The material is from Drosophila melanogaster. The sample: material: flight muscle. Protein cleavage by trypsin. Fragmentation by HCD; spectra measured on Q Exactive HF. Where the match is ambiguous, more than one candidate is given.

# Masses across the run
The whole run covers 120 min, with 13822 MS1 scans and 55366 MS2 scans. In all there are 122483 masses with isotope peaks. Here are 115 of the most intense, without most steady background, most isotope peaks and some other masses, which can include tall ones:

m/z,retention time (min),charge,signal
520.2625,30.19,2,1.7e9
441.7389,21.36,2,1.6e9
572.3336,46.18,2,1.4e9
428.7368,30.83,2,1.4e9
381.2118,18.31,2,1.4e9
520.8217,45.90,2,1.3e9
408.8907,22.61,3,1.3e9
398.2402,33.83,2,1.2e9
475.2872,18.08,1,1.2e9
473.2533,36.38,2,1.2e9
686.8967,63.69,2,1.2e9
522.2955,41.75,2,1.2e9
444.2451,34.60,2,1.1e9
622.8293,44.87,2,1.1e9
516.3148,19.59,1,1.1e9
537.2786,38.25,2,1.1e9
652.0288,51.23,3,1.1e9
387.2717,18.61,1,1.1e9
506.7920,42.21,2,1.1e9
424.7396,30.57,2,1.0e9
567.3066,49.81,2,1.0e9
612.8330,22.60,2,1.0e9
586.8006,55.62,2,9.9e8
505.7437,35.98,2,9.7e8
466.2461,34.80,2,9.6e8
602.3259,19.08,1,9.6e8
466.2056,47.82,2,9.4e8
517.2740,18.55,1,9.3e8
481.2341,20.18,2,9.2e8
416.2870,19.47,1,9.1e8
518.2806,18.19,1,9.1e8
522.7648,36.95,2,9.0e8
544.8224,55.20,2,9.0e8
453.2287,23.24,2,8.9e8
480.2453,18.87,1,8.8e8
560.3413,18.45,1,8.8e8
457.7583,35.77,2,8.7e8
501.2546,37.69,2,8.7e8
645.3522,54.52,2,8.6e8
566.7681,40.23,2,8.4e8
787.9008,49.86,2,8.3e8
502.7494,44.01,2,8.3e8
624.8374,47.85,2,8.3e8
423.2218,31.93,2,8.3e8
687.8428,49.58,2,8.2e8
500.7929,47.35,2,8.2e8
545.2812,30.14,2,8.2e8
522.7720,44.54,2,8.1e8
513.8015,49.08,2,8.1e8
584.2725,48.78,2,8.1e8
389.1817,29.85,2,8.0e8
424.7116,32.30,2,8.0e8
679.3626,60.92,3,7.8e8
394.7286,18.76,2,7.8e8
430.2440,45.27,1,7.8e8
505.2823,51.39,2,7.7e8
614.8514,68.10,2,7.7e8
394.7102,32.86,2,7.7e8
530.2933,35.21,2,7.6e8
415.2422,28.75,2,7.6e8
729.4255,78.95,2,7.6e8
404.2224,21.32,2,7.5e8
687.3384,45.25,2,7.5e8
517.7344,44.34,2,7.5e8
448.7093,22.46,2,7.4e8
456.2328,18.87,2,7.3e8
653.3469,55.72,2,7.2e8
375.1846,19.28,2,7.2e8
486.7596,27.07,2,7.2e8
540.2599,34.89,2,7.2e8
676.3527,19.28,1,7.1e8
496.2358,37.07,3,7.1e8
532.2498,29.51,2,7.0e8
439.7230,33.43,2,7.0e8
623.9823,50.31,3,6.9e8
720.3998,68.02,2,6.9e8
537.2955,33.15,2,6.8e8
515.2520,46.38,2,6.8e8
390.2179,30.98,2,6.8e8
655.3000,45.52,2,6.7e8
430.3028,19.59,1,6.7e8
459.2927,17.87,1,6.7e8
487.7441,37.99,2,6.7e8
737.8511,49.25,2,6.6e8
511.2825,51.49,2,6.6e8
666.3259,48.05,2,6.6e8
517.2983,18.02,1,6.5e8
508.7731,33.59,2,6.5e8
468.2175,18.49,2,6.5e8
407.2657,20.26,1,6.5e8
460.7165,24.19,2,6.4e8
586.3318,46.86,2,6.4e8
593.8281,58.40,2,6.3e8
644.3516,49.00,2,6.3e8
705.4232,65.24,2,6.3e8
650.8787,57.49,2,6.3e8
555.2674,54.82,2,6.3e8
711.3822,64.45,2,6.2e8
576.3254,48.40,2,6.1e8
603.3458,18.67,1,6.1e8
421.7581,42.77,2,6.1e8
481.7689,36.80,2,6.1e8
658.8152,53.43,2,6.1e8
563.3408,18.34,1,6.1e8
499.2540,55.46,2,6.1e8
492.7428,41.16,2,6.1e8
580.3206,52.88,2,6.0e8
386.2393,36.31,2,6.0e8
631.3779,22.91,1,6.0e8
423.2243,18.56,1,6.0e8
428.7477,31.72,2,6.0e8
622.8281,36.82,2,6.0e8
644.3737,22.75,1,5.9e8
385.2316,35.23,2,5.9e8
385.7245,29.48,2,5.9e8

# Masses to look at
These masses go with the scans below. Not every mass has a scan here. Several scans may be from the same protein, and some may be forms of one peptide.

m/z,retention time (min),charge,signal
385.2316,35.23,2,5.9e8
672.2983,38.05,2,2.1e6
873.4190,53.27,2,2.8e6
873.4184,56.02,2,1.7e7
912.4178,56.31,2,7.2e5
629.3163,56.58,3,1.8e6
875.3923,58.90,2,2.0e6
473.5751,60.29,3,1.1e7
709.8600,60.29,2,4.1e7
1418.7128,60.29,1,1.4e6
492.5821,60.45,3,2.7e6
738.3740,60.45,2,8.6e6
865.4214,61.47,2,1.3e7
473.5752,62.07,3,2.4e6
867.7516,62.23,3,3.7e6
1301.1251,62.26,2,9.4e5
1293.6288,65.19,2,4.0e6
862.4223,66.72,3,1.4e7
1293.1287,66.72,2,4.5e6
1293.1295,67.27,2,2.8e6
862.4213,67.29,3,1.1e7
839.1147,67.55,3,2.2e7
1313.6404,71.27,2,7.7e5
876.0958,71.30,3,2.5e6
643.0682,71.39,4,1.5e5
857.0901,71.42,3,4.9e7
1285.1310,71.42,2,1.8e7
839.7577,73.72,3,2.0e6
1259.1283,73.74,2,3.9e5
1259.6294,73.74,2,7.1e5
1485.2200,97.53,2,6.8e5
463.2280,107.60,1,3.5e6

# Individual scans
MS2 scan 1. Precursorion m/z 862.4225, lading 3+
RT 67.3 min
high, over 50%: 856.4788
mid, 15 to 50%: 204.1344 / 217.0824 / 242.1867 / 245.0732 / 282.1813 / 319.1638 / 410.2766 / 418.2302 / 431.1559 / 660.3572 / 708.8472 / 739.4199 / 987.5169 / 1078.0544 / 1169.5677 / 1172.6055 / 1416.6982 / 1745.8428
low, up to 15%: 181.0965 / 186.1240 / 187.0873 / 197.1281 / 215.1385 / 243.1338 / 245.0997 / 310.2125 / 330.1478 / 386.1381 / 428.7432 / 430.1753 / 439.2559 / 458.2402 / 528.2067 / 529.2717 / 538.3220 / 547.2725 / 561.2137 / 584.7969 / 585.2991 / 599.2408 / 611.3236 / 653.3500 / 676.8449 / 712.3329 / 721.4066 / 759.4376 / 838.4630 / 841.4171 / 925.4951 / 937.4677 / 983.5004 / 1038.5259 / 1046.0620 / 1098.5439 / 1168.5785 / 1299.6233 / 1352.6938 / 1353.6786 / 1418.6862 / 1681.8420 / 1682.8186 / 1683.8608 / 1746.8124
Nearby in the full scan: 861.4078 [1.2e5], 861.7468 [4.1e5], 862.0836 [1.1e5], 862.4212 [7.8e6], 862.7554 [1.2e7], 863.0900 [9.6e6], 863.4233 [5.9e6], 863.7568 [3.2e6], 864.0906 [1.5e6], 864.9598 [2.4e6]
Matches:
#1 DEWPALKPTMPM[+15.9949]GQMPVLEVDGK [99%]
Source protein: Glutathione S-transferase S1 (GstS1, P41043)
Fragment matches: 856.4788 -> y(8), 282.1813 -> internal PAL, 987.5169 -> y(9), 708.8472 -> y(13)^2, 245.0732 -> b(2), 410.2766 -> internal PALK, 1078.0544 -> y(20)^2, 319.1638 -> y(3), 204.1344 -> y(2), 418.2302 -> y(4), 217.0824 -> a(2), 660.3572 -> y(6), 1169.5677 -> b(10), 1745.8428 -> y(16), 1172.6055 -> y(11), 431.1559 -> b(3), 1416.6982 -> y(13), 242.1867 -> internal LK, 547.2725 -> y(5), 1681.8420 -> y(16)-CH4SO, 430.1753 -> internal PM[+15.9949]GQ, 1352.6938 -> y(13)-CH4SO, 653.3500 -> internal PVLEVD, 439.2559 -> internal PVLE, 428.7432 -> y(8)^2, 937.4677 -> b(8), 676.8449 -> y(13)-CH4SO^2, 458.2402 -> internal KPTM, 838.4630 -> y(8)-H2O, 561.2137 -> internal PM[+15.9949]GQM, 712.3329 -> b(6), 197.1281 -> internal PV, 538.3220 -> internal PVLEV, 528.2067 -> b(4), 243.1338 -> internal LE, 599.2408 -> b(5), 215.1385 -> internal LE-CO, 310.2125 -> internal PVL, 186.1240 -> y(2)-H2O, 330.1478 -> internal PTM, 1098.5439 -> y(10)-NH3, 1038.5259 -> b(9)

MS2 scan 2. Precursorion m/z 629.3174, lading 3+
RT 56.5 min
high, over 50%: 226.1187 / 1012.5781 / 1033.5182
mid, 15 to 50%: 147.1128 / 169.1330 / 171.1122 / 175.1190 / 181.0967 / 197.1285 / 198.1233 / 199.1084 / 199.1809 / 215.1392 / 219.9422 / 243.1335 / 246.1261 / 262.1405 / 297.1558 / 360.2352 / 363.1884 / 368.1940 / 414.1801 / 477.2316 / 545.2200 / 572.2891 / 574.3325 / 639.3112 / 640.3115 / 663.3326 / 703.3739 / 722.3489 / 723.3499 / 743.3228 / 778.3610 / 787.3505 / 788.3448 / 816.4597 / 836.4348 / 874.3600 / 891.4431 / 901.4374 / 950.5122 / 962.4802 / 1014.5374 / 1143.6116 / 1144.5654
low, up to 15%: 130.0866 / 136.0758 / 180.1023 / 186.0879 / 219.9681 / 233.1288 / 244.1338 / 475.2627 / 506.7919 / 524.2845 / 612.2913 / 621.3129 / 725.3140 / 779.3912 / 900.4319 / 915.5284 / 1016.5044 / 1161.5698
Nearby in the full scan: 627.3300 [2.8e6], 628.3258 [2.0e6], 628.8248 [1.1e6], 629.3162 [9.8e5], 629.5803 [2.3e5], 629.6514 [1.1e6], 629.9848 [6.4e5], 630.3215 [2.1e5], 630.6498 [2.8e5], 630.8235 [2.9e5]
Matches:
#1 PTMPMGQMPVLEVDGKR [99%]
Source protein: Glutathione S-transferase S1 (GstS1, P41043)
Fragment matches: 1012.5781 -> y(9), 816.4597 -> y(7), 360.2352 -> y(3), 703.3739 -> y(6), 175.1190 -> y(1), 181.0967 -> b(2)-H2O, 743.3228 -> b(7), 414.1801 -> internal PMGQ, 574.3325 -> y(5), 199.1084 -> b(2), 171.1122 -> a(2), 874.3600 -> b(8), 1143.6116 -> y(10), 545.2200 -> internal PMGQM, 725.3140 -> b(7)-H2O, 915.5284 -> y(8), 506.7919 -> y(9)^2, 475.2627 -> y(4)

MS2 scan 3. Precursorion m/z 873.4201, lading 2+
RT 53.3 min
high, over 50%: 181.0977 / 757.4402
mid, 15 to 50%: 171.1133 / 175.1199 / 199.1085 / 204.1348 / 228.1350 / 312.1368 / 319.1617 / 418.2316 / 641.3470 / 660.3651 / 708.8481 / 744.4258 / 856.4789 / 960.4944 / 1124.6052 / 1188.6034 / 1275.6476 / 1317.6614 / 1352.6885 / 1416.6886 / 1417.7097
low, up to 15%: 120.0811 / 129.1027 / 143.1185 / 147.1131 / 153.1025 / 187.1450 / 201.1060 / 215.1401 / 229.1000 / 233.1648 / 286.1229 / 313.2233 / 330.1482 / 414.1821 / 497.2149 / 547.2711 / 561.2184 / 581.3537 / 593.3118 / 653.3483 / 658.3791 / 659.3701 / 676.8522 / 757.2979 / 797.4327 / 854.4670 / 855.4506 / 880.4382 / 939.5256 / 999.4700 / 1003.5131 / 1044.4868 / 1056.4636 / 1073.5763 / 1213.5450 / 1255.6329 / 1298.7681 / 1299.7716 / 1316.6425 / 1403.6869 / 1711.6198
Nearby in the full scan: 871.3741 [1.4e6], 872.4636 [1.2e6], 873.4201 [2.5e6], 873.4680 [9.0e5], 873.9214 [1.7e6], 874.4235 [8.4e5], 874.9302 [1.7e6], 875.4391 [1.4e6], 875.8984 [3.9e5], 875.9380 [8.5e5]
Compared with scan 1, the neutral mass is about 839.42 Da lighter. Shared peaks include scan 1's y(2), y(3), y(4), y(5), y(8), y(13) and y(13)^2. Moved by the same mass: that scan's b(9) to 199.1085 (b(2) here), b(10) to 330.1482 (b(3) here).
Matches:
#1 PTMPMGQM[+15.9949]PVLEVDGK [99%]
Source protein: Glutathione S-transferase S1 (GstS1, P41043)
Fragment matches: 181.0977 -> b(2)-H2O, 856.4789 -> y(8), 1352.6885 -> y(13)-CH4SO, 204.1348 -> y(2), 199.1085 -> b(2), 1416.6886 -> y(13), 708.8481 -> y(13)^2, 312.1368 -> b(3)-H2O, 171.1133 -> a(2), 1188.6034 -> y(11), 319.1617 -> y(3), 418.2316 -> y(4), 676.8522 -> y(13)-CH4SO^2, 129.1027 -> y(1)-H2O, 547.2711 -> y(5), 414.1821 -> internal PMGQ, 561.2184 -> internal PMGQM[+15.9949], 1003.5131 -> y(9), 147.1131 -> y(1), 330.1482 -> b(3), 286.1229 -> internal PMG, 653.3483 -> internal PVLEVD, 1255.6329 -> y(12)-CH4SO

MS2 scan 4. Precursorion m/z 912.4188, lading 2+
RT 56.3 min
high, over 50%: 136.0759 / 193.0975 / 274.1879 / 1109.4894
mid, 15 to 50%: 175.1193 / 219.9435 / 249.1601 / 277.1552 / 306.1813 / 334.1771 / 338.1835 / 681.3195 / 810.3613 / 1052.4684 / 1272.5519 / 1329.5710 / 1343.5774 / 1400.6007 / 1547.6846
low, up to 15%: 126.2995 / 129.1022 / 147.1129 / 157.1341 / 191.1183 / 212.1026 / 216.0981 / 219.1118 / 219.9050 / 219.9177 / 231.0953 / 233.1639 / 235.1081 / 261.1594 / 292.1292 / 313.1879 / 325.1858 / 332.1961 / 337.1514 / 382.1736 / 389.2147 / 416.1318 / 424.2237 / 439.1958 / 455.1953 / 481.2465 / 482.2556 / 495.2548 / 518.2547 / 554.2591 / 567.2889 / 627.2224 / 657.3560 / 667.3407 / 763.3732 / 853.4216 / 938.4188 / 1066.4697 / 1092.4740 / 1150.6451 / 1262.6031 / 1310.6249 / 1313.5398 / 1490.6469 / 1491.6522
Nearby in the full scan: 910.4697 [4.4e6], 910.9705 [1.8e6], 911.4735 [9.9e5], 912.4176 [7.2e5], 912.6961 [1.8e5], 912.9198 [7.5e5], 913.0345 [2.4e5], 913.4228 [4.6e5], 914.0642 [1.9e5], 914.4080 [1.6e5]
Matches: no reliable match

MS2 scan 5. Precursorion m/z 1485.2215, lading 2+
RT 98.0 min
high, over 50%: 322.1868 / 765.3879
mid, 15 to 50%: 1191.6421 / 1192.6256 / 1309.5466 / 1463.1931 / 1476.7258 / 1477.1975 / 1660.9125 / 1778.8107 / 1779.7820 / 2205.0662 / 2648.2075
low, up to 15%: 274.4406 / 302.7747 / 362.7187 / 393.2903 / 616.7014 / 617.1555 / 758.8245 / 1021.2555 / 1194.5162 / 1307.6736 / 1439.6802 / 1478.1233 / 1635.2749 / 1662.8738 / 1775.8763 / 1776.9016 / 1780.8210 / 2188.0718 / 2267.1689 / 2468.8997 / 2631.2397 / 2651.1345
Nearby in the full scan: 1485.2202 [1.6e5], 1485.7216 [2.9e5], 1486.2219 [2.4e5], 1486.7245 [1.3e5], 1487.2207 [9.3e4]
Matches:
#1 TVGLC[+57.0215]GATPWEDLQIDIVVDTINDFR with a sodium ion in place of a proton (+21.982 Da); the site is not settled [35%]
#2 something unlisted [65%]
Source protein: Glutathione S-transferase S1 (GstS1, P41043), if the peptide is right
Fragment matches: 322.1868 -> y(2), 765.3879 -> y(6), 1309.5466 -> b(12), 1778.8107 -> b(16), 2205.0662 -> b(20), 1191.6421 -> y(10), 2648.2075 -> b(24), 1476.7258 -> precursor-NH3^2, 1660.9125 -> y(14), 2631.2397 -> b(24)-NH3, 1194.5162 -> b(11)

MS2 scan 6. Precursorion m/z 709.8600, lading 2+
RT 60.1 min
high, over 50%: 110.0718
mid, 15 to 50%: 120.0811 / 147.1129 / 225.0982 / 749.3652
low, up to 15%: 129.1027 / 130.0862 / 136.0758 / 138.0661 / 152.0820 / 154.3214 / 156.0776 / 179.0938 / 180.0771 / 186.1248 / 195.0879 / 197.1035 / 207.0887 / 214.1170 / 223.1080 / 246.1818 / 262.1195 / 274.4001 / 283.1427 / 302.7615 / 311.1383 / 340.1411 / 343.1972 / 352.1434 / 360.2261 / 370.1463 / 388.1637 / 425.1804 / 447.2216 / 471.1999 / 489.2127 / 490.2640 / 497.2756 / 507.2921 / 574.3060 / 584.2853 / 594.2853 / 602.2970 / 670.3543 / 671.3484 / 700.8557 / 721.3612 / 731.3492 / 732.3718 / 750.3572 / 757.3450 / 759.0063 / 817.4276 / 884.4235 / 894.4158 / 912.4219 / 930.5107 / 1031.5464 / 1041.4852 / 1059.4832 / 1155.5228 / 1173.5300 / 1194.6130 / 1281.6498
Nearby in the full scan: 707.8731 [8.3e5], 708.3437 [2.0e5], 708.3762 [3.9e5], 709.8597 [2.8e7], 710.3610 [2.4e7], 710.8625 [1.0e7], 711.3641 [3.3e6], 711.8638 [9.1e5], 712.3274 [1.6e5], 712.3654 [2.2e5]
Matches:
#1 HSYTLFYFNVK [99%]
Source protein: Glutathione S-transferase S1 (GstS1, P41043)
Fragment matches: 110.0718 -> H immonium, 225.0982 -> b(2), 120.0811 -> F immonium, 749.3652 -> b(6), 147.1129 -> y(1), 136.0758 -> Y immonium, 246.1818 -> y(2), 507.2921 -> y(4), 360.2261 -> y(3), 1281.6498 -> y(10), 130.0862 -> y(1)-NH3, 912.4219 -> b(7), 670.3543 -> y(5), 817.4276 -> y(6), 262.1195 -> internal FN, 129.1027 -> y(1)-H2O, 1031.5464 -> y(8), 731.3492 -> b(6)-H2O, 700.8557 -> precursor-H2O^2, 894.4158 -> b(7)-H2O, 1194.6130 -> y(9), 343.1972 -> y(3)-NH3, 425.1804 -> internal YFN, 602.2970 -> b(5), 197.1035 -> a(2), 930.5107 -> y(7), 584.2853 -> b(5)-H2O, 471.1999 -> b(4)-H2O, 311.1383 -> internal FY, 283.1427 -> internal FY-CO, 1059.4832 -> b(8), 1173.5300 -> b(9), 489.2127 -> b(4), 1155.5228 -> b(9)-H2O, 186.1248 -> internal NV-CO, 207.0887 -> b(2)-H2O, 388.1637 -> b(3), 1041.4852 -> b(8)-H2O, 490.2640 -> y(4)-NH3, 214.1170 -> internal NV, 370.1463 -> b(3)-H2O

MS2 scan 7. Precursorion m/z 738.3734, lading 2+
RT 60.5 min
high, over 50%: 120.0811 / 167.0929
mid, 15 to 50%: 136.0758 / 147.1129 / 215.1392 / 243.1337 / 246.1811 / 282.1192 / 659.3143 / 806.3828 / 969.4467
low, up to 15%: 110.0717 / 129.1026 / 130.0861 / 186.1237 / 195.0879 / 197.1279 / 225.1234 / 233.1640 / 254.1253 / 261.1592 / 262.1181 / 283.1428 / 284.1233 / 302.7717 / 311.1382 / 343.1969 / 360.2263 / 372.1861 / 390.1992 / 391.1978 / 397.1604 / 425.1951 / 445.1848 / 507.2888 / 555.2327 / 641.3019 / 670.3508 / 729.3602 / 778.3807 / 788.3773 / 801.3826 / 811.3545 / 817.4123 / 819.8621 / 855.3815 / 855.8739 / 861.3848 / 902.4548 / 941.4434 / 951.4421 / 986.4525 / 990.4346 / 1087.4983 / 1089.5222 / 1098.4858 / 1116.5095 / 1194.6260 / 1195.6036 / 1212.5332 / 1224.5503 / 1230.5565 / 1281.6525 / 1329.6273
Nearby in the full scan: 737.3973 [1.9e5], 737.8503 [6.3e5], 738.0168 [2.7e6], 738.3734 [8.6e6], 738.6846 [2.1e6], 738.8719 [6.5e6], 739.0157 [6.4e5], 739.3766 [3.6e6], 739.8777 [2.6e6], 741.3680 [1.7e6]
Relative to scan 6, this peptide measures about 57.03 Da heavier. Shared peaks include that scan's y(1), y(2), y(3), y(4), y(5), y(9) and y(10). Shifted by that mass: scan 6's b(2) to 282.1192, b(3) to 445.1848, b(5) to 659.3143, b(6) to 806.3828, b(7) to 969.4467.
Matches:
#1 H[+57.0215]SYTLFYFNVK [75%]
#2 [+57.0215]-HSYTLFYFNVK [10%]
Source protein: Glutathione S-transferase S1 (GstS1, P41043)
Fragment matches for the leading candidate: 167.0929 -> a(1), 120.0811 -> F immonium, 806.3828 -> b(6), 136.0758 -> Y immonium, 969.4467 -> b(7), 282.1192 -> b(2), 215.1392 -> internal TL, 147.1129 -> y(1), 659.3143 -> b(5), 246.1811 -> y(2), 129.1026 -> y(1)-H2O, 360.2263 -> y(3), 507.2888 -> y(4), 130.0861 -> y(1)-NH3, 951.4421 -> b(7)-H2O, 788.3773 -> b(6)-H2O, 1281.6525 -> y(10), 262.1181 -> internal FN, 729.3602 -> precursor-H2O^2, 1116.5095 -> b(8), 233.1640 -> internal LF-CO, 1230.5565 -> b(9), 670.3508 -> y(5), 343.1969 -> y(3)-NH3, 261.1592 -> internal LF, 641.3019 -> b(5)-H2O, 445.1848 -> b(3), 254.1253 -> a(2), 197.1279 -> internal TL-H2O, 110.0717 -> H immonium, 1194.6260 -> y(9), 311.1382 -> internal FY, 283.1428 -> internal FY-CO, 1329.6273 -> b(10)

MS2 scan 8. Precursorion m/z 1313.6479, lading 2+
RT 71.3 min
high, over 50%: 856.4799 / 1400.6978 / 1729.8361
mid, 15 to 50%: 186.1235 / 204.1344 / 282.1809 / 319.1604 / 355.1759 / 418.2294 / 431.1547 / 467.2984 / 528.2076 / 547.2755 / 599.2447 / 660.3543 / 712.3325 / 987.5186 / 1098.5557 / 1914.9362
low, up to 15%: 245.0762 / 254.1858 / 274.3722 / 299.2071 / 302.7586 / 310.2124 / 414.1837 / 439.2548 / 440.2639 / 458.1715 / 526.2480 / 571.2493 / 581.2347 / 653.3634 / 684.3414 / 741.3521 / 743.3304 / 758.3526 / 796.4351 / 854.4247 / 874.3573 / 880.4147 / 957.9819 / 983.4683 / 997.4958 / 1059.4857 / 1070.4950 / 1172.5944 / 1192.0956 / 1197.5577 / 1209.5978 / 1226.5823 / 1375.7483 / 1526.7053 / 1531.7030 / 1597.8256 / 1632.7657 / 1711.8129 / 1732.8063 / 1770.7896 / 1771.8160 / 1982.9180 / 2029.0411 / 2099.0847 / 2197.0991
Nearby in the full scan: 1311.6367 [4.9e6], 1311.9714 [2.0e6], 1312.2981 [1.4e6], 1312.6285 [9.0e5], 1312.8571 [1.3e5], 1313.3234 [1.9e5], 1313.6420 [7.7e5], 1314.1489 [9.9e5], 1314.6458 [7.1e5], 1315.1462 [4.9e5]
Relative to scan 1, the neutral mass is about 41.04 Da heavier. Recurring here: scan 1's y(2), y(3), y(4), y(5), y(6), y(8), y(9) and y(11). Moved by the same mass, divided by the ion's charge: scan 1's y(20)^2 to 1098.5557.
Matches:
#1 DEWPALK[+57.0215]PTMPMGQMPVLEVDGK [90%]
Source protein: Glutathione S-transferase S1 (GstS1, P41043)
Fragment matches: 1729.8361 -> y(16), 856.4799 -> y(8), 1400.6978 -> y(13), 467.2984 -> internal PALK[+57.0215], 282.1809 -> internal PAL, 431.1547 -> b(3), 712.3325 -> b(6), 599.2447 -> b(5), 660.3543 -> y(6), 186.1235 -> y(2)-H2O, 528.2076 -> b(4), 204.1344 -> y(2), 987.5186 -> y(9), 418.2294 -> y(4), 1098.5557 -> y(20)^2, 547.2755 -> y(5), 319.1604 -> y(3), 355.1759 -> internal WPA, 1914.9362 -> y(17), 1172.5944 -> y(11), 1226.5823 -> b(10), 1770.7896 -> b(15), 1711.8129 -> y(16)-H2O, 1632.7657 -> y(15), 957.9819 -> y(17)^2, 880.4147 -> b(7)-NH3, 299.2071 -> internal LK[+57.0215], 245.0762 -> b(2), 439.2548 -> internal PVLE, 2099.0847 -> y(19), 571.2493 -> a(5), 581.2347 -> b(5)-H2O, 310.2124 -> internal PVL, 1531.7030 -> y(14)

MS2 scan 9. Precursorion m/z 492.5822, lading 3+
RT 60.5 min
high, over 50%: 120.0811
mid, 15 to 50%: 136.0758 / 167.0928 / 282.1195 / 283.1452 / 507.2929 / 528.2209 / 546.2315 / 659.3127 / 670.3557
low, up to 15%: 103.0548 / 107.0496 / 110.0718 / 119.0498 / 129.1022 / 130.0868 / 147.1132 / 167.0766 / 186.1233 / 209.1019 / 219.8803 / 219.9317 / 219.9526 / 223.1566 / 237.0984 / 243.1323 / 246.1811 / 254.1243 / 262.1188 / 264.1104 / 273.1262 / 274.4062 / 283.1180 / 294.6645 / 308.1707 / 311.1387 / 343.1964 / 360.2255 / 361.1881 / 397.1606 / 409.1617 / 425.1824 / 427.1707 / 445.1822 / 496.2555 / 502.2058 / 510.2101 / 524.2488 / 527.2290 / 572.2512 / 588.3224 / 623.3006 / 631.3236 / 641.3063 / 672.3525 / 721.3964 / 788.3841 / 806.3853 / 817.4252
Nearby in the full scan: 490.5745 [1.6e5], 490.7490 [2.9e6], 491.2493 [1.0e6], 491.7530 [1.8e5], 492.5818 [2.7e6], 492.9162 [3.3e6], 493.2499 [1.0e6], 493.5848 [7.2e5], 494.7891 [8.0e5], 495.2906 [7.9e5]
Matches:
#1 H[+57.0215]SYTLFYFNVK [45%]
#2 [+57.0215]-HSYTLFYFNVK [25%]
#3 something unlisted [30%]
Source protein: Glutathione S-transferase S1 (GstS1, P41043), if the peptide is right
Fragment matches for the leading candidate: 120.0811 -> F immonium, 167.0928 -> a(1), 136.0758 -> Y immonium, 528.2209 -> b(4)-H2O, 507.2929 -> y(4), 670.3557 -> y(5), 282.1195 -> b(2), 546.2315 -> b(4), 283.1452 -> internal FY-CO, 659.3127 -> b(5), 262.1188 -> internal FN, 425.1824 -> internal YFN, 311.1387 -> internal FY, 641.3063 -> b(5)-H2O, 817.4252 -> y(6), 360.2255 -> y(3), 246.1811 -> y(2), 445.1822 -> b(3), 110.0718 -> H immonium, 147.1132 -> y(1), 631.3236 -> a(5), 129.1022 -> y(1)-H2O, 130.0868 -> y(1)-NH3, 343.1964 -> y(3)-NH3, 427.1707 -> b(3)-H2O, 361.1881 -> internal FNV, 806.3853 -> b(6), 524.2488 -> internal YFNV, 572.2512 -> internal FYFN, 254.1243 -> a(2), 264.1104 -> b(2)-H2O

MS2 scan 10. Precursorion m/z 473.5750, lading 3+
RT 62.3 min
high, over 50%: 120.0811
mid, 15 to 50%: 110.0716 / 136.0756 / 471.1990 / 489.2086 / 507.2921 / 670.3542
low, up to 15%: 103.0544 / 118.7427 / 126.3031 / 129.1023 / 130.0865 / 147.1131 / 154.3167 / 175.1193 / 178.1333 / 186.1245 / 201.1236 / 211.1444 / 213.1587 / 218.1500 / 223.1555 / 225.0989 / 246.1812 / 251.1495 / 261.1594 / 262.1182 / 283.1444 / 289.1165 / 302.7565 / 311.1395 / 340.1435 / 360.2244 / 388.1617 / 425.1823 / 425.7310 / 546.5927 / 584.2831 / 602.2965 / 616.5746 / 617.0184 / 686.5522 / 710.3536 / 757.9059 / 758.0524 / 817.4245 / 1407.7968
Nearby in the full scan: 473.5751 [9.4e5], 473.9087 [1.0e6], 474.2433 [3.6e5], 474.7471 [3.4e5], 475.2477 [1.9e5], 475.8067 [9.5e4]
The same neutral mass as scan 6, at another charge, but 2 min later. Shared peaks include that scan's b(4), b(5), y(1), y(2), y(3), y(4), y(5) and y(6).
Matches:
#1 HSYTLFYFNVK [99%]
Source protein: Glutathione S-transferase S1 (GstS1, P41043)
Fragment matches: 120.0811 -> F immonium, 136.0756 -> Y immonium, 110.0716 -> H immonium, 471.1990 -> b(4)-H2O, 507.2921 -> y(4), 670.3542 -> y(5), 489.2086 -> b(4), 225.0989 -> b(2), 147.1131 -> y(1), 283.1444 -> internal FY-CO, 129.1023 -> y(1)-H2O, 584.2831 -> b(5)-H2O, 262.1182 -> internal FN, 360.2244 -> y(3), 311.1395 -> internal FY, 130.0865 -> y(1)-NH3, 425.1823 -> internal YFN, 817.4245 -> y(6), 246.1812 -> y(2), 602.2965 -> b(5), 388.1617 -> b(3), 261.1594 -> internal LF

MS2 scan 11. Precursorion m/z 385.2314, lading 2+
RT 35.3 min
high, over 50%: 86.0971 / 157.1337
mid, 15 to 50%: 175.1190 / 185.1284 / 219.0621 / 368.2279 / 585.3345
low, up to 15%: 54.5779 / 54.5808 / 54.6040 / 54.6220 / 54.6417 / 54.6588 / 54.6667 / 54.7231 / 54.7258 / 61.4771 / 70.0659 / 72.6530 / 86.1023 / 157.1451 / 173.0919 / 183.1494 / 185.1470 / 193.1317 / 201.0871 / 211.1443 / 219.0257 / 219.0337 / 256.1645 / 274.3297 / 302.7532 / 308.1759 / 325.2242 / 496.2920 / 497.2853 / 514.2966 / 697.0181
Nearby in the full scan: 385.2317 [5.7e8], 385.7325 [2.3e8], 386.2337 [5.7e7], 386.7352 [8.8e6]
Matches:
#1 ALAEPLR [70%]
#2 something unlisted [30%]
Source protein: Glutathione S-transferase S1 (GstS1, P41043), if the peptide is right
Fragment matches: 157.1337 -> a(2), 86.0971 -> L/I immonium, 585.3345 -> y(5), 185.1284 -> b(2), 175.1190 -> y(1), 368.2279 -> y(3)-NH3, 514.2966 -> y(4), 201.0871 -> internal AE, 173.0919 -> internal AE-CO, 256.1645 -> b(3), 70.0659 -> P immonium, 211.1443 -> internal PL, 183.1494 -> internal PL-CO, 496.2920 -> y(4)-H2O

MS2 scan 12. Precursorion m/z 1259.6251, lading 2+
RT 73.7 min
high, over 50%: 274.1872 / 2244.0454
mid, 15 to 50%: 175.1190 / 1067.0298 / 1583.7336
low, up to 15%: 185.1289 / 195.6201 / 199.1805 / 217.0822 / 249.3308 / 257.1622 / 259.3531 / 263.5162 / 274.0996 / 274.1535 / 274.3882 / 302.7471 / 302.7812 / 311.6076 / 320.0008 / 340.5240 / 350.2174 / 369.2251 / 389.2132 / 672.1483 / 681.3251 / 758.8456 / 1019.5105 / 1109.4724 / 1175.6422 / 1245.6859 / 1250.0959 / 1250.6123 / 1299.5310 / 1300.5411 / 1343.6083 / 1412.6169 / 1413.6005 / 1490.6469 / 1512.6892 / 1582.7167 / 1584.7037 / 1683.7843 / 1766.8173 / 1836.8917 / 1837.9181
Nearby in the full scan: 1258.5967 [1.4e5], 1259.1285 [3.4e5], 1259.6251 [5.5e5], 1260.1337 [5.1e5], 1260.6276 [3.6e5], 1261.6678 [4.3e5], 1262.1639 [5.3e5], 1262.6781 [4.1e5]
Matches:
#1 ALAEPLRYLFAYGNQEYEDVR as its M+1 isotope [99%]
Source protein: Glutathione S-transferase S1 (GstS1, P41043)
Fragment matches: 274.1872 -> y(2), 2244.0454 -> b(19), 1067.0298 -> y(17)^2, 175.1190 -> y(1), 1250.6123 -> precursor-NH3^2, 681.3251 -> y(5), 1250.0959 -> precursor-H2O^2, 1490.6469 -> y(12), 1245.6859 -> b(11), 257.1622 -> y(2)-NH3, 389.2132 -> y(3), 1343.6083 -> y(11), 1766.8173 -> y(14), 185.1289 -> b(2), 1836.8917 -> b(16), 1109.4724 -> y(9)

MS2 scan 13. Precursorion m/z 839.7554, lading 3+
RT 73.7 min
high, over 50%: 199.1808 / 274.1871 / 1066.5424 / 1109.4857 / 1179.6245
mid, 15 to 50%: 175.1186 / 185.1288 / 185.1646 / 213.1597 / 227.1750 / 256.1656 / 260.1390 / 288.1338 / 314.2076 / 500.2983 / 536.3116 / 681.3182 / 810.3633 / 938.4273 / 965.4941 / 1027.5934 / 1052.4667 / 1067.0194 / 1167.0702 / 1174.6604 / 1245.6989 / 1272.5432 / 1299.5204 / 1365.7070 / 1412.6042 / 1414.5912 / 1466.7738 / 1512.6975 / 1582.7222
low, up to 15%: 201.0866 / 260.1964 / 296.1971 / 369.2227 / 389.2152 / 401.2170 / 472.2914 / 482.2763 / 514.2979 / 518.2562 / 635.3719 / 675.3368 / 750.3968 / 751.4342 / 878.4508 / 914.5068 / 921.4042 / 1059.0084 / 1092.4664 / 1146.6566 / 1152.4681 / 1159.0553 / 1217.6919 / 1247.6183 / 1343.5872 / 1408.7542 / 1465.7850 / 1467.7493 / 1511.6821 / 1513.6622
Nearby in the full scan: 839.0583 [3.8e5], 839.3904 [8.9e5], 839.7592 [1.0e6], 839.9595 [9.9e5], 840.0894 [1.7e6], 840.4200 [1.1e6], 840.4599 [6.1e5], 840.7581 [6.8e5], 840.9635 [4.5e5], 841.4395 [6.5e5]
Matches:
#1 ALAEPLRYLFAYGNQEYEDVR [99%]
Source protein: Glutathione S-transferase S1 (GstS1, P41043)
Fragment matches: 274.1871 -> y(2), 1109.4857 -> y(9), 1245.6989 -> b(11), 681.3182 -> y(5), 1067.0194 -> y(17)^2, 810.3633 -> y(6), 1167.0702 -> y(19)^2, 185.1288 -> b(2), 1272.5432 -> y(10), 1027.5934 -> b(9), 1174.6604 -> b(10), 175.1186 -> y(1), 1052.4667 -> y(8), 938.4273 -> y(7), 256.1656 -> b(3), 201.0866 -> internal AE, 518.2562 -> y(4), 1408.7542 -> b(12), 1465.7850 -> b(13), 914.5068 -> b(8), 1343.5872 -> y(11), 1092.4664 -> y(9)-NH3, 389.2152 -> y(3), 921.4042 -> y(7)-NH3, 514.2979 -> b(9)^2
Apparently also in the isolation window: VITWLTSQDVFEIK, charge 2, m/z 839.96; its peaks: 213.1597 -> b(2), 260.1964 -> y(2), 314.2076 -> b(3), 536.3116 -> y(4), 635.3719 -> y(5), 965.4941 -> y(8), 1066.5424 -> y(9), 1179.6245 -> y(10), 1365.7070 -> y(11)

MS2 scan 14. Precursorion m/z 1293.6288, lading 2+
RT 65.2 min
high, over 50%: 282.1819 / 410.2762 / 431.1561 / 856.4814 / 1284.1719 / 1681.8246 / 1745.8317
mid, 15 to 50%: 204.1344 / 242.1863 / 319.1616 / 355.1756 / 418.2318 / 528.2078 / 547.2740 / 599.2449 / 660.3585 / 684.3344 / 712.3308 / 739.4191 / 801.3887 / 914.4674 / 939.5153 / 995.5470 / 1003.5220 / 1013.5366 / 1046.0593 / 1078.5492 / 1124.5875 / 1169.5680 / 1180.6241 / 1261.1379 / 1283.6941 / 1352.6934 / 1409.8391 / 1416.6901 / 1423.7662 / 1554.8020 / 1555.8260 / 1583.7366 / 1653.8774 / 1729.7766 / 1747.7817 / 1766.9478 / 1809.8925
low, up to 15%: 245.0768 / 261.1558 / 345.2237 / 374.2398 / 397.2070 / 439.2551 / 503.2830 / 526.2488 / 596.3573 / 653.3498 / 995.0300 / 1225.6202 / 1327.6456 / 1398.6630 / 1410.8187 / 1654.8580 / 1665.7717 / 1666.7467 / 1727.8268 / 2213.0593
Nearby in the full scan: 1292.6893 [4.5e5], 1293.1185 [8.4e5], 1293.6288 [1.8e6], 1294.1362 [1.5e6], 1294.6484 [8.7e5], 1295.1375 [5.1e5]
Matches:
#1 DEWPALKPTMPMGQM[+15.9949]PVLEVDGK as its M+1 isotope [85%]
#2 DEWPALKPTMPM[+15.9949]GQMPVLEVDGK as its M+1 isotope [10%]
Source protein: Glutathione S-transferase S1 (GstS1, P41043)
Fragment matches for the leading candidate: 1681.8246 -> y(16)-CH4SO, 282.1819 -> internal PAL, 1745.8317 -> y(16), 410.2762 -> internal PALK, 856.4814 -> y(8), 431.1561 -> b(3), 712.3308 -> b(6), 1352.6934 -> y(13)-CH4SO, 660.3585 -> y(6), 1416.6901 -> y(13), 204.1344 -> y(2), 599.2449 -> b(5), 319.1616 -> y(3), 528.2078 -> b(4), 418.2318 -> y(4), 547.2740 -> y(5), 684.3344 -> a(6), 1169.5680 -> b(10), 355.1756 -> internal WPA, 1729.7766 -> b(15), 1003.5220 -> y(9), 939.5153 -> y(9)-CH4SO, 1665.7717 -> b(15)-CH4SO, 653.3498 -> internal PVLEVD, 439.2551 -> internal PVLE, 245.0768 -> b(2), 1727.8268 -> y(16)-H2O

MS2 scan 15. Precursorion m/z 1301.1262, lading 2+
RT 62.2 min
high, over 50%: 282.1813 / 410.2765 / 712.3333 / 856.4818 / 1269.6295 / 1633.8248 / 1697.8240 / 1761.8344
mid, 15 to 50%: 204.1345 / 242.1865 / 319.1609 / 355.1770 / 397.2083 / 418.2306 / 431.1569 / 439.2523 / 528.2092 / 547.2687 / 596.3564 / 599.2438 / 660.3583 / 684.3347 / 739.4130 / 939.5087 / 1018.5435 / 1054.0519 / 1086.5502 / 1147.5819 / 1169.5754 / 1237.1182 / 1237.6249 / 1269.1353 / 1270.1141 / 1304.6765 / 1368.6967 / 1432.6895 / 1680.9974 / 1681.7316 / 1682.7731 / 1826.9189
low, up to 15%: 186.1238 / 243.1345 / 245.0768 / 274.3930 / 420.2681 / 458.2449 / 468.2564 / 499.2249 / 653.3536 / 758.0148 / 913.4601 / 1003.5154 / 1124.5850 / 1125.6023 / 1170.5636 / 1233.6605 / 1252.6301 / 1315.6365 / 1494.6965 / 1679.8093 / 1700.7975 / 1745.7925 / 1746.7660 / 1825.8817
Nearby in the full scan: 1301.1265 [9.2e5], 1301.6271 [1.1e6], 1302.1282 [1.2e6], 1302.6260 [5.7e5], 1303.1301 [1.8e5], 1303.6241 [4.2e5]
Relative to scan 1, the neutral mass is about 15.99 Da heavier. The peaks in common include that scan's b(6), b(10), y(2), y(3), y(4), y(5), y(6) and y(8). Shifted by that mass: that scan's y(9) to 1003.5154, y(13) to 1432.6895, y(16) to 1761.8344.
Matches:
#1 DEWPALKPTMPM[+15.9949]GQM[+15.9949]PVLEVDGK [99%]
Source protein: Glutathione S-transferase S1 (GstS1, P41043)
Fragment matches: 1697.8240 -> y(16)-CH4SO, 410.2765 -> internal PALK, 282.1813 -> internal PAL, 856.4818 -> y(8), 1269.6295 -> precursor-CH4SO^2 iso1, 712.3333 -> b(6), 1761.8344 -> y(16), 431.1569 -> b(3), 660.3583 -> y(6), 599.2438 -> b(5), 204.1345 -> y(2), 547.2687 -> y(5), 528.2092 -> b(4), 319.1609 -> y(3), 1169.5754 -> b(10), 418.2306 -> y(4), 1269.1353 -> precursor-CH4SO^2, 1432.6895 -> y(13), 684.3347 -> a(6), 355.1770 -> internal WPA, 653.3536 -> internal PVLEVD, 245.0768 -> b(2), 1003.5154 -> y(9), 458.2449 -> internal KPTM, 186.1238 -> y(2)-H2O, 1745.7925 -> b(15)

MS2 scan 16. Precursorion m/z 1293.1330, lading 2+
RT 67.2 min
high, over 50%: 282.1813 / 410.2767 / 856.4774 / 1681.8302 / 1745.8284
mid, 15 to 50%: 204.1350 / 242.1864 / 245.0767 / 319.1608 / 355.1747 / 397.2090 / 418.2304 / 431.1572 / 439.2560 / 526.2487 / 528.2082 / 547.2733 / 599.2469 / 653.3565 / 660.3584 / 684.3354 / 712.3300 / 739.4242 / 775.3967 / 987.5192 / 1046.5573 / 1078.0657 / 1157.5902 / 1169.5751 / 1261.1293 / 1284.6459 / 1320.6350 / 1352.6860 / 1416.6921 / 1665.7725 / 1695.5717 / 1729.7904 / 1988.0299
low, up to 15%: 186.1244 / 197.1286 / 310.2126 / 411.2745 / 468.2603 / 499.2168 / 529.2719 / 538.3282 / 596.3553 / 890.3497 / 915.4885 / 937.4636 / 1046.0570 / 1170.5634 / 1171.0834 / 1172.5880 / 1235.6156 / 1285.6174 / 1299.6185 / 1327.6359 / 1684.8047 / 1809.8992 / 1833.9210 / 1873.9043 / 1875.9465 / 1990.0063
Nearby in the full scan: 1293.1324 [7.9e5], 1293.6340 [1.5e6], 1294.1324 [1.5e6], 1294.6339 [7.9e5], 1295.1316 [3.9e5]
The same neutral mass as scan 1, in a different charge state and at about the same time. Shared peaks include that scan's y(5), y(6), y(8), y(9), y(11), y(13), y(16) and y(20)^2.
Matches:
#1 DEWPALKPTMPM[+15.9949]GQMPVLEVDGK [98%]
Source protein: Glutathione S-transferase S1 (GstS1, P41043)
Fragment matches: 856.4774 -> y(8), 1681.8302 -> y(16)-CH4SO, 410.2767 -> internal PALK, 282.1813 -> internal PAL, 1745.8284 -> y(16), 431.1572 -> b(3), 712.3300 -> b(6), 204.1350 -> y(2), 599.2469 -> b(5), 418.2304 -> y(4), 1416.6921 -> y(13), 1261.1293 -> precursor-CH4SO^2, 547.2733 -> y(5), 660.3584 -> y(6), 1352.6860 -> y(13)-CH4SO, 528.2082 -> b(4), 319.1608 -> y(3), 987.5192 -> y(9), 242.1864 -> internal LK, 1729.7904 -> b(15), 1169.5751 -> b(10), 355.1747 -> internal WPA, 439.2560 -> internal PVLE, 1078.0657 -> y(20)^2, 684.3354 -> a(6), 1665.7725 -> b(15)-CH4SO, 1046.5573 -> y(20)-CH4SO^2 iso1, 245.0767 -> b(2), 1873.9043 -> y(17), 1235.6156 -> y(22)^2, 468.2603 -> internal WPAL, 186.1244 -> y(2)-H2O, 1172.5880 -> y(11), 310.2126 -> internal PVL, 1046.0570 -> y(20)-CH4SO^2, 1171.0834 -> y(21)^2, 538.3282 -> internal PVLEV, 197.1286 -> internal PV

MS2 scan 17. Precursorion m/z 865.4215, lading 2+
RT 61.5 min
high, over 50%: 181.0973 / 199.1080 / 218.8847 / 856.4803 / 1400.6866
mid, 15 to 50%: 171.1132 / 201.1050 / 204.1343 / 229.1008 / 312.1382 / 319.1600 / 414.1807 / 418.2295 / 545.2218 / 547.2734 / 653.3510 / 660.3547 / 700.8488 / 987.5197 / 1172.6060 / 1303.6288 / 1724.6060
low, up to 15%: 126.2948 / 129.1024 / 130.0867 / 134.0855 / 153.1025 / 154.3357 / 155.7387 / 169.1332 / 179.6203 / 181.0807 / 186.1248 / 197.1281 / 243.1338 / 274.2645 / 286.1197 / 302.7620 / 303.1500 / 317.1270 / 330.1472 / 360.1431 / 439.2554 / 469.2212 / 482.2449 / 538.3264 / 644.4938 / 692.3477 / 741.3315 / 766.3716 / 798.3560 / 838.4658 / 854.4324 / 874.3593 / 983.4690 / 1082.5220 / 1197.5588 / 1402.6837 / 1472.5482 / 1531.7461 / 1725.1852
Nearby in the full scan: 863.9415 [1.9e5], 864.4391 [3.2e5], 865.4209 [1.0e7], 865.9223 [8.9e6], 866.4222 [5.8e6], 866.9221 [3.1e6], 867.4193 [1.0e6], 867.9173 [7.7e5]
Compared with scan 3, the neutral mass is about 16.00 Da lighter. Recurring here: that scan's b(2), b(3), y(2), y(3), y(4), y(5) and y(8). Shifted by that mass, divided by the ion's charge: scan 3's y(9) to 987.5197, y(11) to 1172.6060, y(13) to 1400.6866, y(13)^2 to 700.8488.
Matches:
#1 PTMPMGQMPVLEVDGK [99%]
Source protein: Glutathione S-transferase S1 (GstS1, P41043)
Fragment matches: 856.4803 -> y(8), 181.0973 -> b(2)-H2O, 1400.6866 -> y(13), 199.1080 -> b(2), 1172.6060 -> y(11), 312.1382 -> b(3)-H2O, 204.1343 -> y(2), 987.5197 -> y(9), 545.2218 -> internal PMGQM, 171.1132 -> a(2), 700.8488 -> y(13)^2, 319.1600 -> y(3), 414.1807 -> internal PMGQ, 201.1050 -> internal MP-CO, 660.3547 -> y(6), 547.2734 -> y(5), 418.2295 -> y(4), 229.1008 -> internal MP, 1303.6288 -> y(12), 653.3510 -> internal PVLEVD, 330.1472 -> b(3), 838.4658 -> y(8)-H2O, 439.2554 -> internal PVLE, 766.3716 -> y(14)^2, 874.3593 -> b(8), 129.1024 -> y(1)-H2O, 286.1197 -> internal PMG, 130.0867 -> y(1)-NH3, 1531.7461 -> y(14), 538.3264 -> internal PVLEV, 243.1338 -> internal LE, 197.1281 -> internal PV, 317.1270 -> internal MGQ, 692.3477 -> y(13)-NH3^2, 186.1248 -> y(2)-H2O, 360.1431 -> internal MPM, 169.1332 -> internal PV-CO

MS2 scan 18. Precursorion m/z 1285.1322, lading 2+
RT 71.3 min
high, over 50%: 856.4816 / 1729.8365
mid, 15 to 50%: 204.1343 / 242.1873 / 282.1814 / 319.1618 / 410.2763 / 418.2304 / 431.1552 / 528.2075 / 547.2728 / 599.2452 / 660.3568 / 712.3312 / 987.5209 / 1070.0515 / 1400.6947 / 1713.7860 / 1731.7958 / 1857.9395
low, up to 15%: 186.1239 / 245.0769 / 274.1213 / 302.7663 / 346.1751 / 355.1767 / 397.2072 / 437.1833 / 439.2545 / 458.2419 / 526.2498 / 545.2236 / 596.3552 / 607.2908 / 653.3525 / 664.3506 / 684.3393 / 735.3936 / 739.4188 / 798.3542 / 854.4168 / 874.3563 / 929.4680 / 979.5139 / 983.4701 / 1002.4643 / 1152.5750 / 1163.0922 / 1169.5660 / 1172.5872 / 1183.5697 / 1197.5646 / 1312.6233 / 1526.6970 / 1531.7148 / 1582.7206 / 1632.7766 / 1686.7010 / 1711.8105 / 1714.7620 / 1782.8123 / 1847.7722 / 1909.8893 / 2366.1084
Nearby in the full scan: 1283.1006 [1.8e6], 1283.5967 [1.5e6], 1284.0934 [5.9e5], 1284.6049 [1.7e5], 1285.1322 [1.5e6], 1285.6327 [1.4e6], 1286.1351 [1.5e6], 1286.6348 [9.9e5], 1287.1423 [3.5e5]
Compared with scan 8, this peptide measures about 57.03 Da lighter. Shared peaks include scan 8's y(6), y(8), y(9), y(11), y(13), y(14), y(15) and y(16). Moved by the same mass, divided by the ion's charge: scan 8's b(10) to 1169.5660, b(15) to 1713.7860, y(17) to 1857.9395, y(17)^2 to 929.4680, y(20)^2 to 1070.0515.
Matches:
#1 DEWPALKPTMPMGQMPVLEVDGK [99%]
Source protein: Glutathione S-transferase S1 (GstS1, P41043)
Fragment matches: 1729.8365 -> y(16), 856.4816 -> y(8), 1400.6947 -> y(13), 410.2763 -> internal PALK, 282.1814 -> internal PAL, 431.1552 -> b(3), 712.3312 -> b(6), 204.1343 -> y(2), 599.2452 -> b(5), 418.2304 -> y(4), 660.3568 -> y(6), 1713.7860 -> b(15), 547.2728 -> y(5), 319.1618 -> y(3), 528.2075 -> b(4), 1857.9395 -> y(17), 987.5209 -> y(9), 242.1873 -> internal LK, 1070.0515 -> y(20)^2, 1169.5660 -> b(10), 684.3393 -> a(6), 355.1767 -> internal WPA, 929.4680 -> y(17)^2, 653.3525 -> internal PVLEVD, 1711.8105 -> y(16)-H2O, 1531.7148 -> y(14), 439.2545 -> internal PVLE, 1183.5697 -> b(21)^2, 1172.5872 -> y(11), 545.2236 -> internal PMGQM, 1163.0922 -> y(21)^2, 1582.7206 -> b(14), 2366.1084 -> b(21), 245.0769 -> b(2), 1909.8893 -> b(17), 458.2419 -> internal KPTM, 186.1239 -> y(2)-H2O, 1632.7766 -> y(15)

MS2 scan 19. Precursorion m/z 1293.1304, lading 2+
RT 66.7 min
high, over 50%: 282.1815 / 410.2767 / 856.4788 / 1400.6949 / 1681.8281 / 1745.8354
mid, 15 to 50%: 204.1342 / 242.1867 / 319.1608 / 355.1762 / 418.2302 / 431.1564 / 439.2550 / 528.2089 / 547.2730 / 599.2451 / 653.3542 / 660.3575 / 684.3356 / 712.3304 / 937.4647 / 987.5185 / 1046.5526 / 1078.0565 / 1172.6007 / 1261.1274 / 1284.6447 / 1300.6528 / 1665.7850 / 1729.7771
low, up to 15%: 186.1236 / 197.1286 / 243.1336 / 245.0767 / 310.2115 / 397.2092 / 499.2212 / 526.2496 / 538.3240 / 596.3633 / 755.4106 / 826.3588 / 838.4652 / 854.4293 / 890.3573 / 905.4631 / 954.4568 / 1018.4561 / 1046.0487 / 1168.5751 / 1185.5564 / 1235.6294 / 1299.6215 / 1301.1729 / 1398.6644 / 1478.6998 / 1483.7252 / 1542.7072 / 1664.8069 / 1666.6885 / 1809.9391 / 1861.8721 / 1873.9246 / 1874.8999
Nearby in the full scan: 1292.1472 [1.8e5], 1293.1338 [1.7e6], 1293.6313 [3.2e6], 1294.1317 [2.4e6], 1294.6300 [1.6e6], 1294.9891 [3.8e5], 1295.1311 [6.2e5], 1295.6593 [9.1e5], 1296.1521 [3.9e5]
Same neutral mass as scan 1, at another charge. A modification may sit on another residue here, which would move the fragments between the two sites. Recurring here: scan 1's y(4), y(5), y(6), y(8), y(9), y(11), y(16) and y(20)^2.
Matches:
#1 DEWPALKPTM[+15.9949]PMGQMPVLEVDGK [99%]
Source protein: Glutathione S-transferase S1 (GstS1, P41043)
Fragment matches: 856.4788 -> y(8), 1681.8281 -> y(16)-CH4SO, 1745.8354 -> y(16), 410.2767 -> internal PALK, 282.1815 -> internal PAL, 1400.6949 -> y(13), 712.3304 -> b(6), 431.1564 -> b(3), 204.1342 -> y(2), 660.3575 -> y(6), 418.2302 -> y(4), 319.1608 -> y(3), 547.2730 -> y(5), 1261.1274 -> precursor-CH4SO^2, 599.2451 -> b(5), 528.2089 -> b(4), 987.5185 -> y(9), 1729.7771 -> b(15), 1172.6007 -> y(11), 1046.5526 -> y(20)-CH4SO^2 iso1, 1078.0565 -> y(20)^2, 242.1867 -> internal LK, 684.3356 -> a(6), 439.2550 -> internal PVLE, 1665.7850 -> b(15)-CH4SO, 653.3542 -> internal PVLEVD, 355.1762 -> internal WPA, 1046.0487 -> y(20)-CH4SO^2, 1873.9246 -> y(17), 1185.5564 -> b(10), 245.0767 -> b(2), 243.1336 -> internal LE, 838.4652 -> y(8)-H2O, 186.1236 -> y(2)-H2O, 538.3240 -> internal PVLEV, 197.1286 -> internal PV, 310.2115 -> internal PVL, 1483.7252 -> y(14)-CH4SO

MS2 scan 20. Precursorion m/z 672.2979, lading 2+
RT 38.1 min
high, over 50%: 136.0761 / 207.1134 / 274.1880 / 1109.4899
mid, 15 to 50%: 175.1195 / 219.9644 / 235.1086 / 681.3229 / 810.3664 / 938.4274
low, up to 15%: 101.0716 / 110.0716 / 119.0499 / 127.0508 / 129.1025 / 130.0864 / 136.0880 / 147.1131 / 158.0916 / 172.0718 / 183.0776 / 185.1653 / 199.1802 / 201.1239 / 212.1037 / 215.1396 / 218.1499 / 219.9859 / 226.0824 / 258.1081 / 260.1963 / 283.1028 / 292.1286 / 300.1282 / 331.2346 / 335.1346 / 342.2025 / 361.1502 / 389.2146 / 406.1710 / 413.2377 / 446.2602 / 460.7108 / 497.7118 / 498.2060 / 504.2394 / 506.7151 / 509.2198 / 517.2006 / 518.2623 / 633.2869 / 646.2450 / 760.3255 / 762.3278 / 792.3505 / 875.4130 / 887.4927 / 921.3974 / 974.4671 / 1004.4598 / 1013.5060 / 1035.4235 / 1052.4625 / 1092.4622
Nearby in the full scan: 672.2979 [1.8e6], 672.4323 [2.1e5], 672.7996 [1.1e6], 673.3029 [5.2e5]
Compared with scan 13, the neutral mass is about 1173.66 Da lighter. Shared peaks include that scan's y(2), y(3), y(4), y(5), y(6), y(7), y(8) and y(9). Shifted by that mass: scan 13's b(13) to 292.1286 (b(3) here).
Matches:
#1 AYGNQEYEDVR [99%]
Source protein: Glutathione S-transferase S1 (GstS1, P41043)
Fragment matches: 274.1880 -> y(2), 136.0761 -> Y immonium, 207.1134 -> a(2), 1109.4899 -> y(9), 681.3229 -> y(5), 810.3664 -> y(6), 175.1195 -> y(1), 235.1086 -> b(2), 938.4274 -> y(7), 518.2623 -> y(4), 1092.4622 -> y(9)-NH3, 389.2146 -> y(3), 921.3974 -> y(7)-NH3, 792.3505 -> y(6)-H2O, 1052.4625 -> y(8), 292.1286 -> b(3), 101.0716 -> Q immonium, 406.1710 -> b(4), 172.0718 -> internal GN, 646.2450 -> b(6)-NH3, 460.7108 -> y(7)-H2O^2, 158.0916 -> y(1)-NH3, 258.1081 -> internal QE, 335.1346 -> internal YGN, 517.2006 -> b(5)-NH3

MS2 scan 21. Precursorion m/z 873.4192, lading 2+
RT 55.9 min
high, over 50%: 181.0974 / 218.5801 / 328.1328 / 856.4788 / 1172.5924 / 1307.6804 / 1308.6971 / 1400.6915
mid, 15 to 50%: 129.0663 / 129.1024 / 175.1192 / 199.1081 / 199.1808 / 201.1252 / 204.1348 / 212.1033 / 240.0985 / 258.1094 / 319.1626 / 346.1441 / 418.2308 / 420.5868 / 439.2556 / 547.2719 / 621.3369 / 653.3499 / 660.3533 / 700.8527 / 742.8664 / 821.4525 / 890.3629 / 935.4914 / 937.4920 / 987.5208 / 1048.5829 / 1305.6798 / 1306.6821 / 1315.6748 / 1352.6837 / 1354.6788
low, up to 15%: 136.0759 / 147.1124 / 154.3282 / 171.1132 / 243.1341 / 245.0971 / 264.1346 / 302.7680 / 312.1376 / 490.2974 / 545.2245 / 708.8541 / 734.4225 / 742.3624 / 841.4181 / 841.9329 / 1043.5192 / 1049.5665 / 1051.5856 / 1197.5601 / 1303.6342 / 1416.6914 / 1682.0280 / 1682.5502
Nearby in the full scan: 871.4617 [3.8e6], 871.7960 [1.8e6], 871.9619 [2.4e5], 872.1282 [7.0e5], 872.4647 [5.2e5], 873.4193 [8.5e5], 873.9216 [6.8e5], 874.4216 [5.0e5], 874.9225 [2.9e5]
Same precursor as scan 3, but 3 min later. A modification may sit on another residue here, which would move the fragments between the two sites. Shared peaks include scan 3's b(2), y(1), y(2), y(3), y(4), y(5) and y(8).
Matches:
#1 PTM[+15.9949]PMGQMPVLEVDGK [99%]
Source protein: Glutathione S-transferase S1 (GstS1, P41043)
Fragment matches: 856.4788 -> y(8), 1400.6915 -> y(13), 181.0974 -> b(2)-H2O, 328.1328 -> b(3)-H2O, 1172.5924 -> y(11), 204.1348 -> y(2), 319.1626 -> y(3), 346.1441 -> b(3), 987.5208 -> y(9), 418.2308 -> y(4), 199.1081 -> b(2), 660.3533 -> y(6), 129.1024 -> y(1)-H2O, 547.2719 -> y(5), 653.3499 -> internal PVLEVD, 439.2556 -> internal PVLE, 700.8527 -> y(13)^2, 890.3629 -> b(8), 245.0971 -> internal M[+15.9949]P, 243.1341 -> internal LE, 841.4181 -> precursor-CH4SO^2, 1303.6342 -> y(12), 171.1132 -> a(2), 545.2245 -> internal PMGQM, 147.1124 -> y(1)

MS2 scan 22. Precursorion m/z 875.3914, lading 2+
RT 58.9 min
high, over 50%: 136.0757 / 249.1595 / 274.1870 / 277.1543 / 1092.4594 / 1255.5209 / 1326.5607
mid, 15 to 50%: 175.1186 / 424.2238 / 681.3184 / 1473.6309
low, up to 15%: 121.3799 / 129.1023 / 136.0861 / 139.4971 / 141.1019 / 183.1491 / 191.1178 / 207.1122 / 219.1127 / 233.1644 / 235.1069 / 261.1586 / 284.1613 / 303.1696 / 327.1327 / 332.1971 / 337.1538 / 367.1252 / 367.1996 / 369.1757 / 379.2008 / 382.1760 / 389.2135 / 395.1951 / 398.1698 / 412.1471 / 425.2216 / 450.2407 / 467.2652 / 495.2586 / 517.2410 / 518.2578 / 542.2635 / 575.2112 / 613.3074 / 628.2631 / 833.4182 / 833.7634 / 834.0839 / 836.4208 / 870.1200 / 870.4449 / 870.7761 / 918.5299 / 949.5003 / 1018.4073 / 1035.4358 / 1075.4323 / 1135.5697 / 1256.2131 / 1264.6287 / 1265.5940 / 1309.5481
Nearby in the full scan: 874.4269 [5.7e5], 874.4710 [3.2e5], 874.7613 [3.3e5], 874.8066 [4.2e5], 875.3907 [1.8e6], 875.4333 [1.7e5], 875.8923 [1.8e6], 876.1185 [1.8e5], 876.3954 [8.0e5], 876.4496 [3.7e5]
Relative to scan 20, this peptide measures about 406.19 Da heavier. The peaks in common include scan 20's y(1), y(2), y(3), y(4) and y(5).
Matches:
#1 YLFAYGN[-17.0265]QEYEDVR [65%]
#2 YLFAYGNQ[-17.0265]EYEDVR [5%]
#3 something unlisted [30%]
Source protein: Glutathione S-transferase S1 (GstS1, P41043), if the peptide is right
Fragment matches for the leading candidate: 136.0757 -> Y immonium, 249.1595 -> a(2), 1092.4594 -> y(9), 274.1870 -> y(2), 277.1543 -> b(2), 1255.5209 -> y(10), 1326.5607 -> y(11), 1473.6309 -> y(12), 175.1186 -> y(1), 424.2238 -> b(3), 681.3184 -> y(5), 191.1178 -> internal FA-CO, 1035.4358 -> y(8), 219.1127 -> internal FA, 389.2135 -> y(3), 382.1760 -> internal FAY, 518.2578 -> y(4), 332.1971 -> internal LFA, 495.2586 -> b(4), 207.1122 -> internal AY-CO, 261.1586 -> internal LF, 467.2652 -> a(4), 233.1644 -> internal LF-CO, 628.2631 -> y(10)^2, 235.1069 -> internal AY, 412.1471 -> internal GN[-17.0265]QE, 1018.4073 -> y(8)-NH3, 1075.4323 -> y(9)-NH3

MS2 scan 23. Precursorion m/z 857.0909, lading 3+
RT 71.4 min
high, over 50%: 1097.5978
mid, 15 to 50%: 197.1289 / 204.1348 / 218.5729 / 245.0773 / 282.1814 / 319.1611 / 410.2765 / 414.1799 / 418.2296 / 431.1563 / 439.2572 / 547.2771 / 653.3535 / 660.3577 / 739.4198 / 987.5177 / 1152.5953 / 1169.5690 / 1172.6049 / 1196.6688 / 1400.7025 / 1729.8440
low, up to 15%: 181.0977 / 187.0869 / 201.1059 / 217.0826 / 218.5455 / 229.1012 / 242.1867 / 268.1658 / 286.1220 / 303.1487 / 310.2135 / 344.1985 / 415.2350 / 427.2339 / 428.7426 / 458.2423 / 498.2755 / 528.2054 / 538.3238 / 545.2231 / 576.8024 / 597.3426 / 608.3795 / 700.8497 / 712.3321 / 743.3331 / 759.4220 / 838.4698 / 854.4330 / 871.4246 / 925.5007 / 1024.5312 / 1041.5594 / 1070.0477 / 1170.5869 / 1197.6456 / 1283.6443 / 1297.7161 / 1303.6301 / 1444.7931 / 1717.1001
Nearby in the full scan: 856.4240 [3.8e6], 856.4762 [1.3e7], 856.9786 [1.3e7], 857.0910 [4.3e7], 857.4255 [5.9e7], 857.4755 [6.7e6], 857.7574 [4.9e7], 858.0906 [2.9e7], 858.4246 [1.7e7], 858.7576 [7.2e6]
The same neutral mass as scan 18, in a different charge state and at about the same time. Recurring here: scan 18's y(4), y(5), y(6), y(9), y(11), y(13), y(16) and y(20)^2.
Matches:
#1 DEWPALKPTMPMGQMPVLEVDGK [99%]
Source protein: Glutathione S-transferase S1 (GstS1, P41043)
Fragment matches: 660.3577 -> y(6), 987.5177 -> y(9), 282.1814 -> internal PAL, 1172.6049 -> y(11), 1729.8440 -> y(16), 1400.7025 -> y(13), 410.2765 -> internal PALK, 245.0773 -> b(2), 204.1348 -> y(2), 431.1563 -> b(3), 653.3535 -> internal PVLEVD, 439.2572 -> internal PVLE, 1169.5690 -> b(10), 547.2771 -> y(5), 418.2296 -> y(4), 414.1799 -> internal PMGQ, 319.1611 -> y(3), 217.0826 -> a(2), 1070.0477 -> y(20)^2, 428.7426 -> y(8)^2, 201.1059 -> y(4)-NH3^2, 712.3321 -> b(6), 759.4220 -> y(7), 528.2054 -> b(4), 458.2423 -> internal KPTM, 700.8497 -> y(13)^2, 538.3238 -> internal PVLEV, 545.2231 -> internal PMGQM, 310.2135 -> internal PVL, 286.1220 -> internal PMG, 1303.6301 -> y(12), 608.3795 -> internal PALKPT, 838.4698 -> y(8)-H2O

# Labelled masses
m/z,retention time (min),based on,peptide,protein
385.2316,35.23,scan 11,ALAEPLR (uncertain),"GstS1, if the peptide is right"
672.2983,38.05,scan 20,AYGNQEYEDVR,GstS1
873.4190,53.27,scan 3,PTMPMGQM[+15.9949]PVLEVDGK,GstS1
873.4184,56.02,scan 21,PTM[+15.9949]PMGQMPVLEVDGK,GstS1
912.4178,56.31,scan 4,unknown,-
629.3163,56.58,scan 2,PTMPMGQMPVLEVDGKR,GstS1
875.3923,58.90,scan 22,YLFAYGN[-17.0265]QEYEDVR (uncertain),"GstS1, if the peptide is right"
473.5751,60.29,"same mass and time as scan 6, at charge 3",HSYTLFYFNVK,GstS1
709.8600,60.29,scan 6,HSYTLFYFNVK,GstS1
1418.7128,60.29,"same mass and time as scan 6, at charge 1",HSYTLFYFNVK,GstS1
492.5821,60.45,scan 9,H[+57.0215]SYTLFYFNVK (only a guess),"GstS1, if the peptide is right"
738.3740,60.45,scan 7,H[+57.0215]SYTLFYFNVK (site uncertain),GstS1
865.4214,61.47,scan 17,PTMPMGQMPVLEVDGK,GstS1
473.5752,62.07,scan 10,HSYTLFYFNVK,GstS1
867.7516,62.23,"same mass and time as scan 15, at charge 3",DEWPALKPTMPM[+15.9949]GQM[+15.9949]PVLEVDGK,GstS1
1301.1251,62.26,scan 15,DEWPALKPTMPM[+15.9949]GQM[+15.9949]PVLEVDGK,GstS1
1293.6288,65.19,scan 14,DEWPALKPTMPMGQM[+15.9949]PVLEVDGK as its M+1 isotope (site uncertain),GstS1
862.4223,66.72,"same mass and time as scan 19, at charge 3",DEWPALKPTM[+15.9949]PMGQMPVLEVDGK,GstS1
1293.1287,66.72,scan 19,DEWPALKPTM[+15.9949]PMGQMPVLEVDGK,GstS1
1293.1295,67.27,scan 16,DEWPALKPTMPM[+15.9949]GQMPVLEVDGK,GstS1
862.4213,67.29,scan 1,DEWPALKPTMPM[+15.9949]GQMPVLEVDGK,GstS1
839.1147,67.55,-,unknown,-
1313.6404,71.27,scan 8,DEWPALK[+57.0215]PTMPMGQMPVLEVDGK,GstS1
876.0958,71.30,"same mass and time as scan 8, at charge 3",DEWPALK[+57.0215]PTMPMGQMPVLEVDGK,GstS1
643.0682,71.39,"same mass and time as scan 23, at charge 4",DEWPALKPTMPMGQMPVLEVDGK,GstS1
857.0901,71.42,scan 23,DEWPALKPTMPMGQMPVLEVDGK,GstS1
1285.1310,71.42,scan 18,DEWPALKPTMPMGQMPVLEVDGK,GstS1
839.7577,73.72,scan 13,ALAEPLRYLFAYGNQEYEDVR,GstS1
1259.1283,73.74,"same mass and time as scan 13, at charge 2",ALAEPLRYLFAYGNQEYEDVR,GstS1
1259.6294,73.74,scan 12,ALAEPLRYLFAYGNQEYEDVR as its M+1 isotope,GstS1
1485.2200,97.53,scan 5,TVGLC[+57.0215]GATPWEDLQIDIVVDTINDFR with a sodium ion in place of a proton (+21.982 Da) (unlocalised) (only a guess),"GstS1, if the peptide is right"
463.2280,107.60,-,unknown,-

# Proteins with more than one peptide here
- Scans 1, 2, 3, 6, 7, 8, 10, 12, 13, 14, 15, 16, 17, 18, 19, 20, 21 and 23: 6 peptides of Glutathione S-transferase S1 (GstS1, P41043). These scans cover residues 48-79 and 83-106 of its 249 residues. Scans 5, 9, 11 and 22 may belong here too.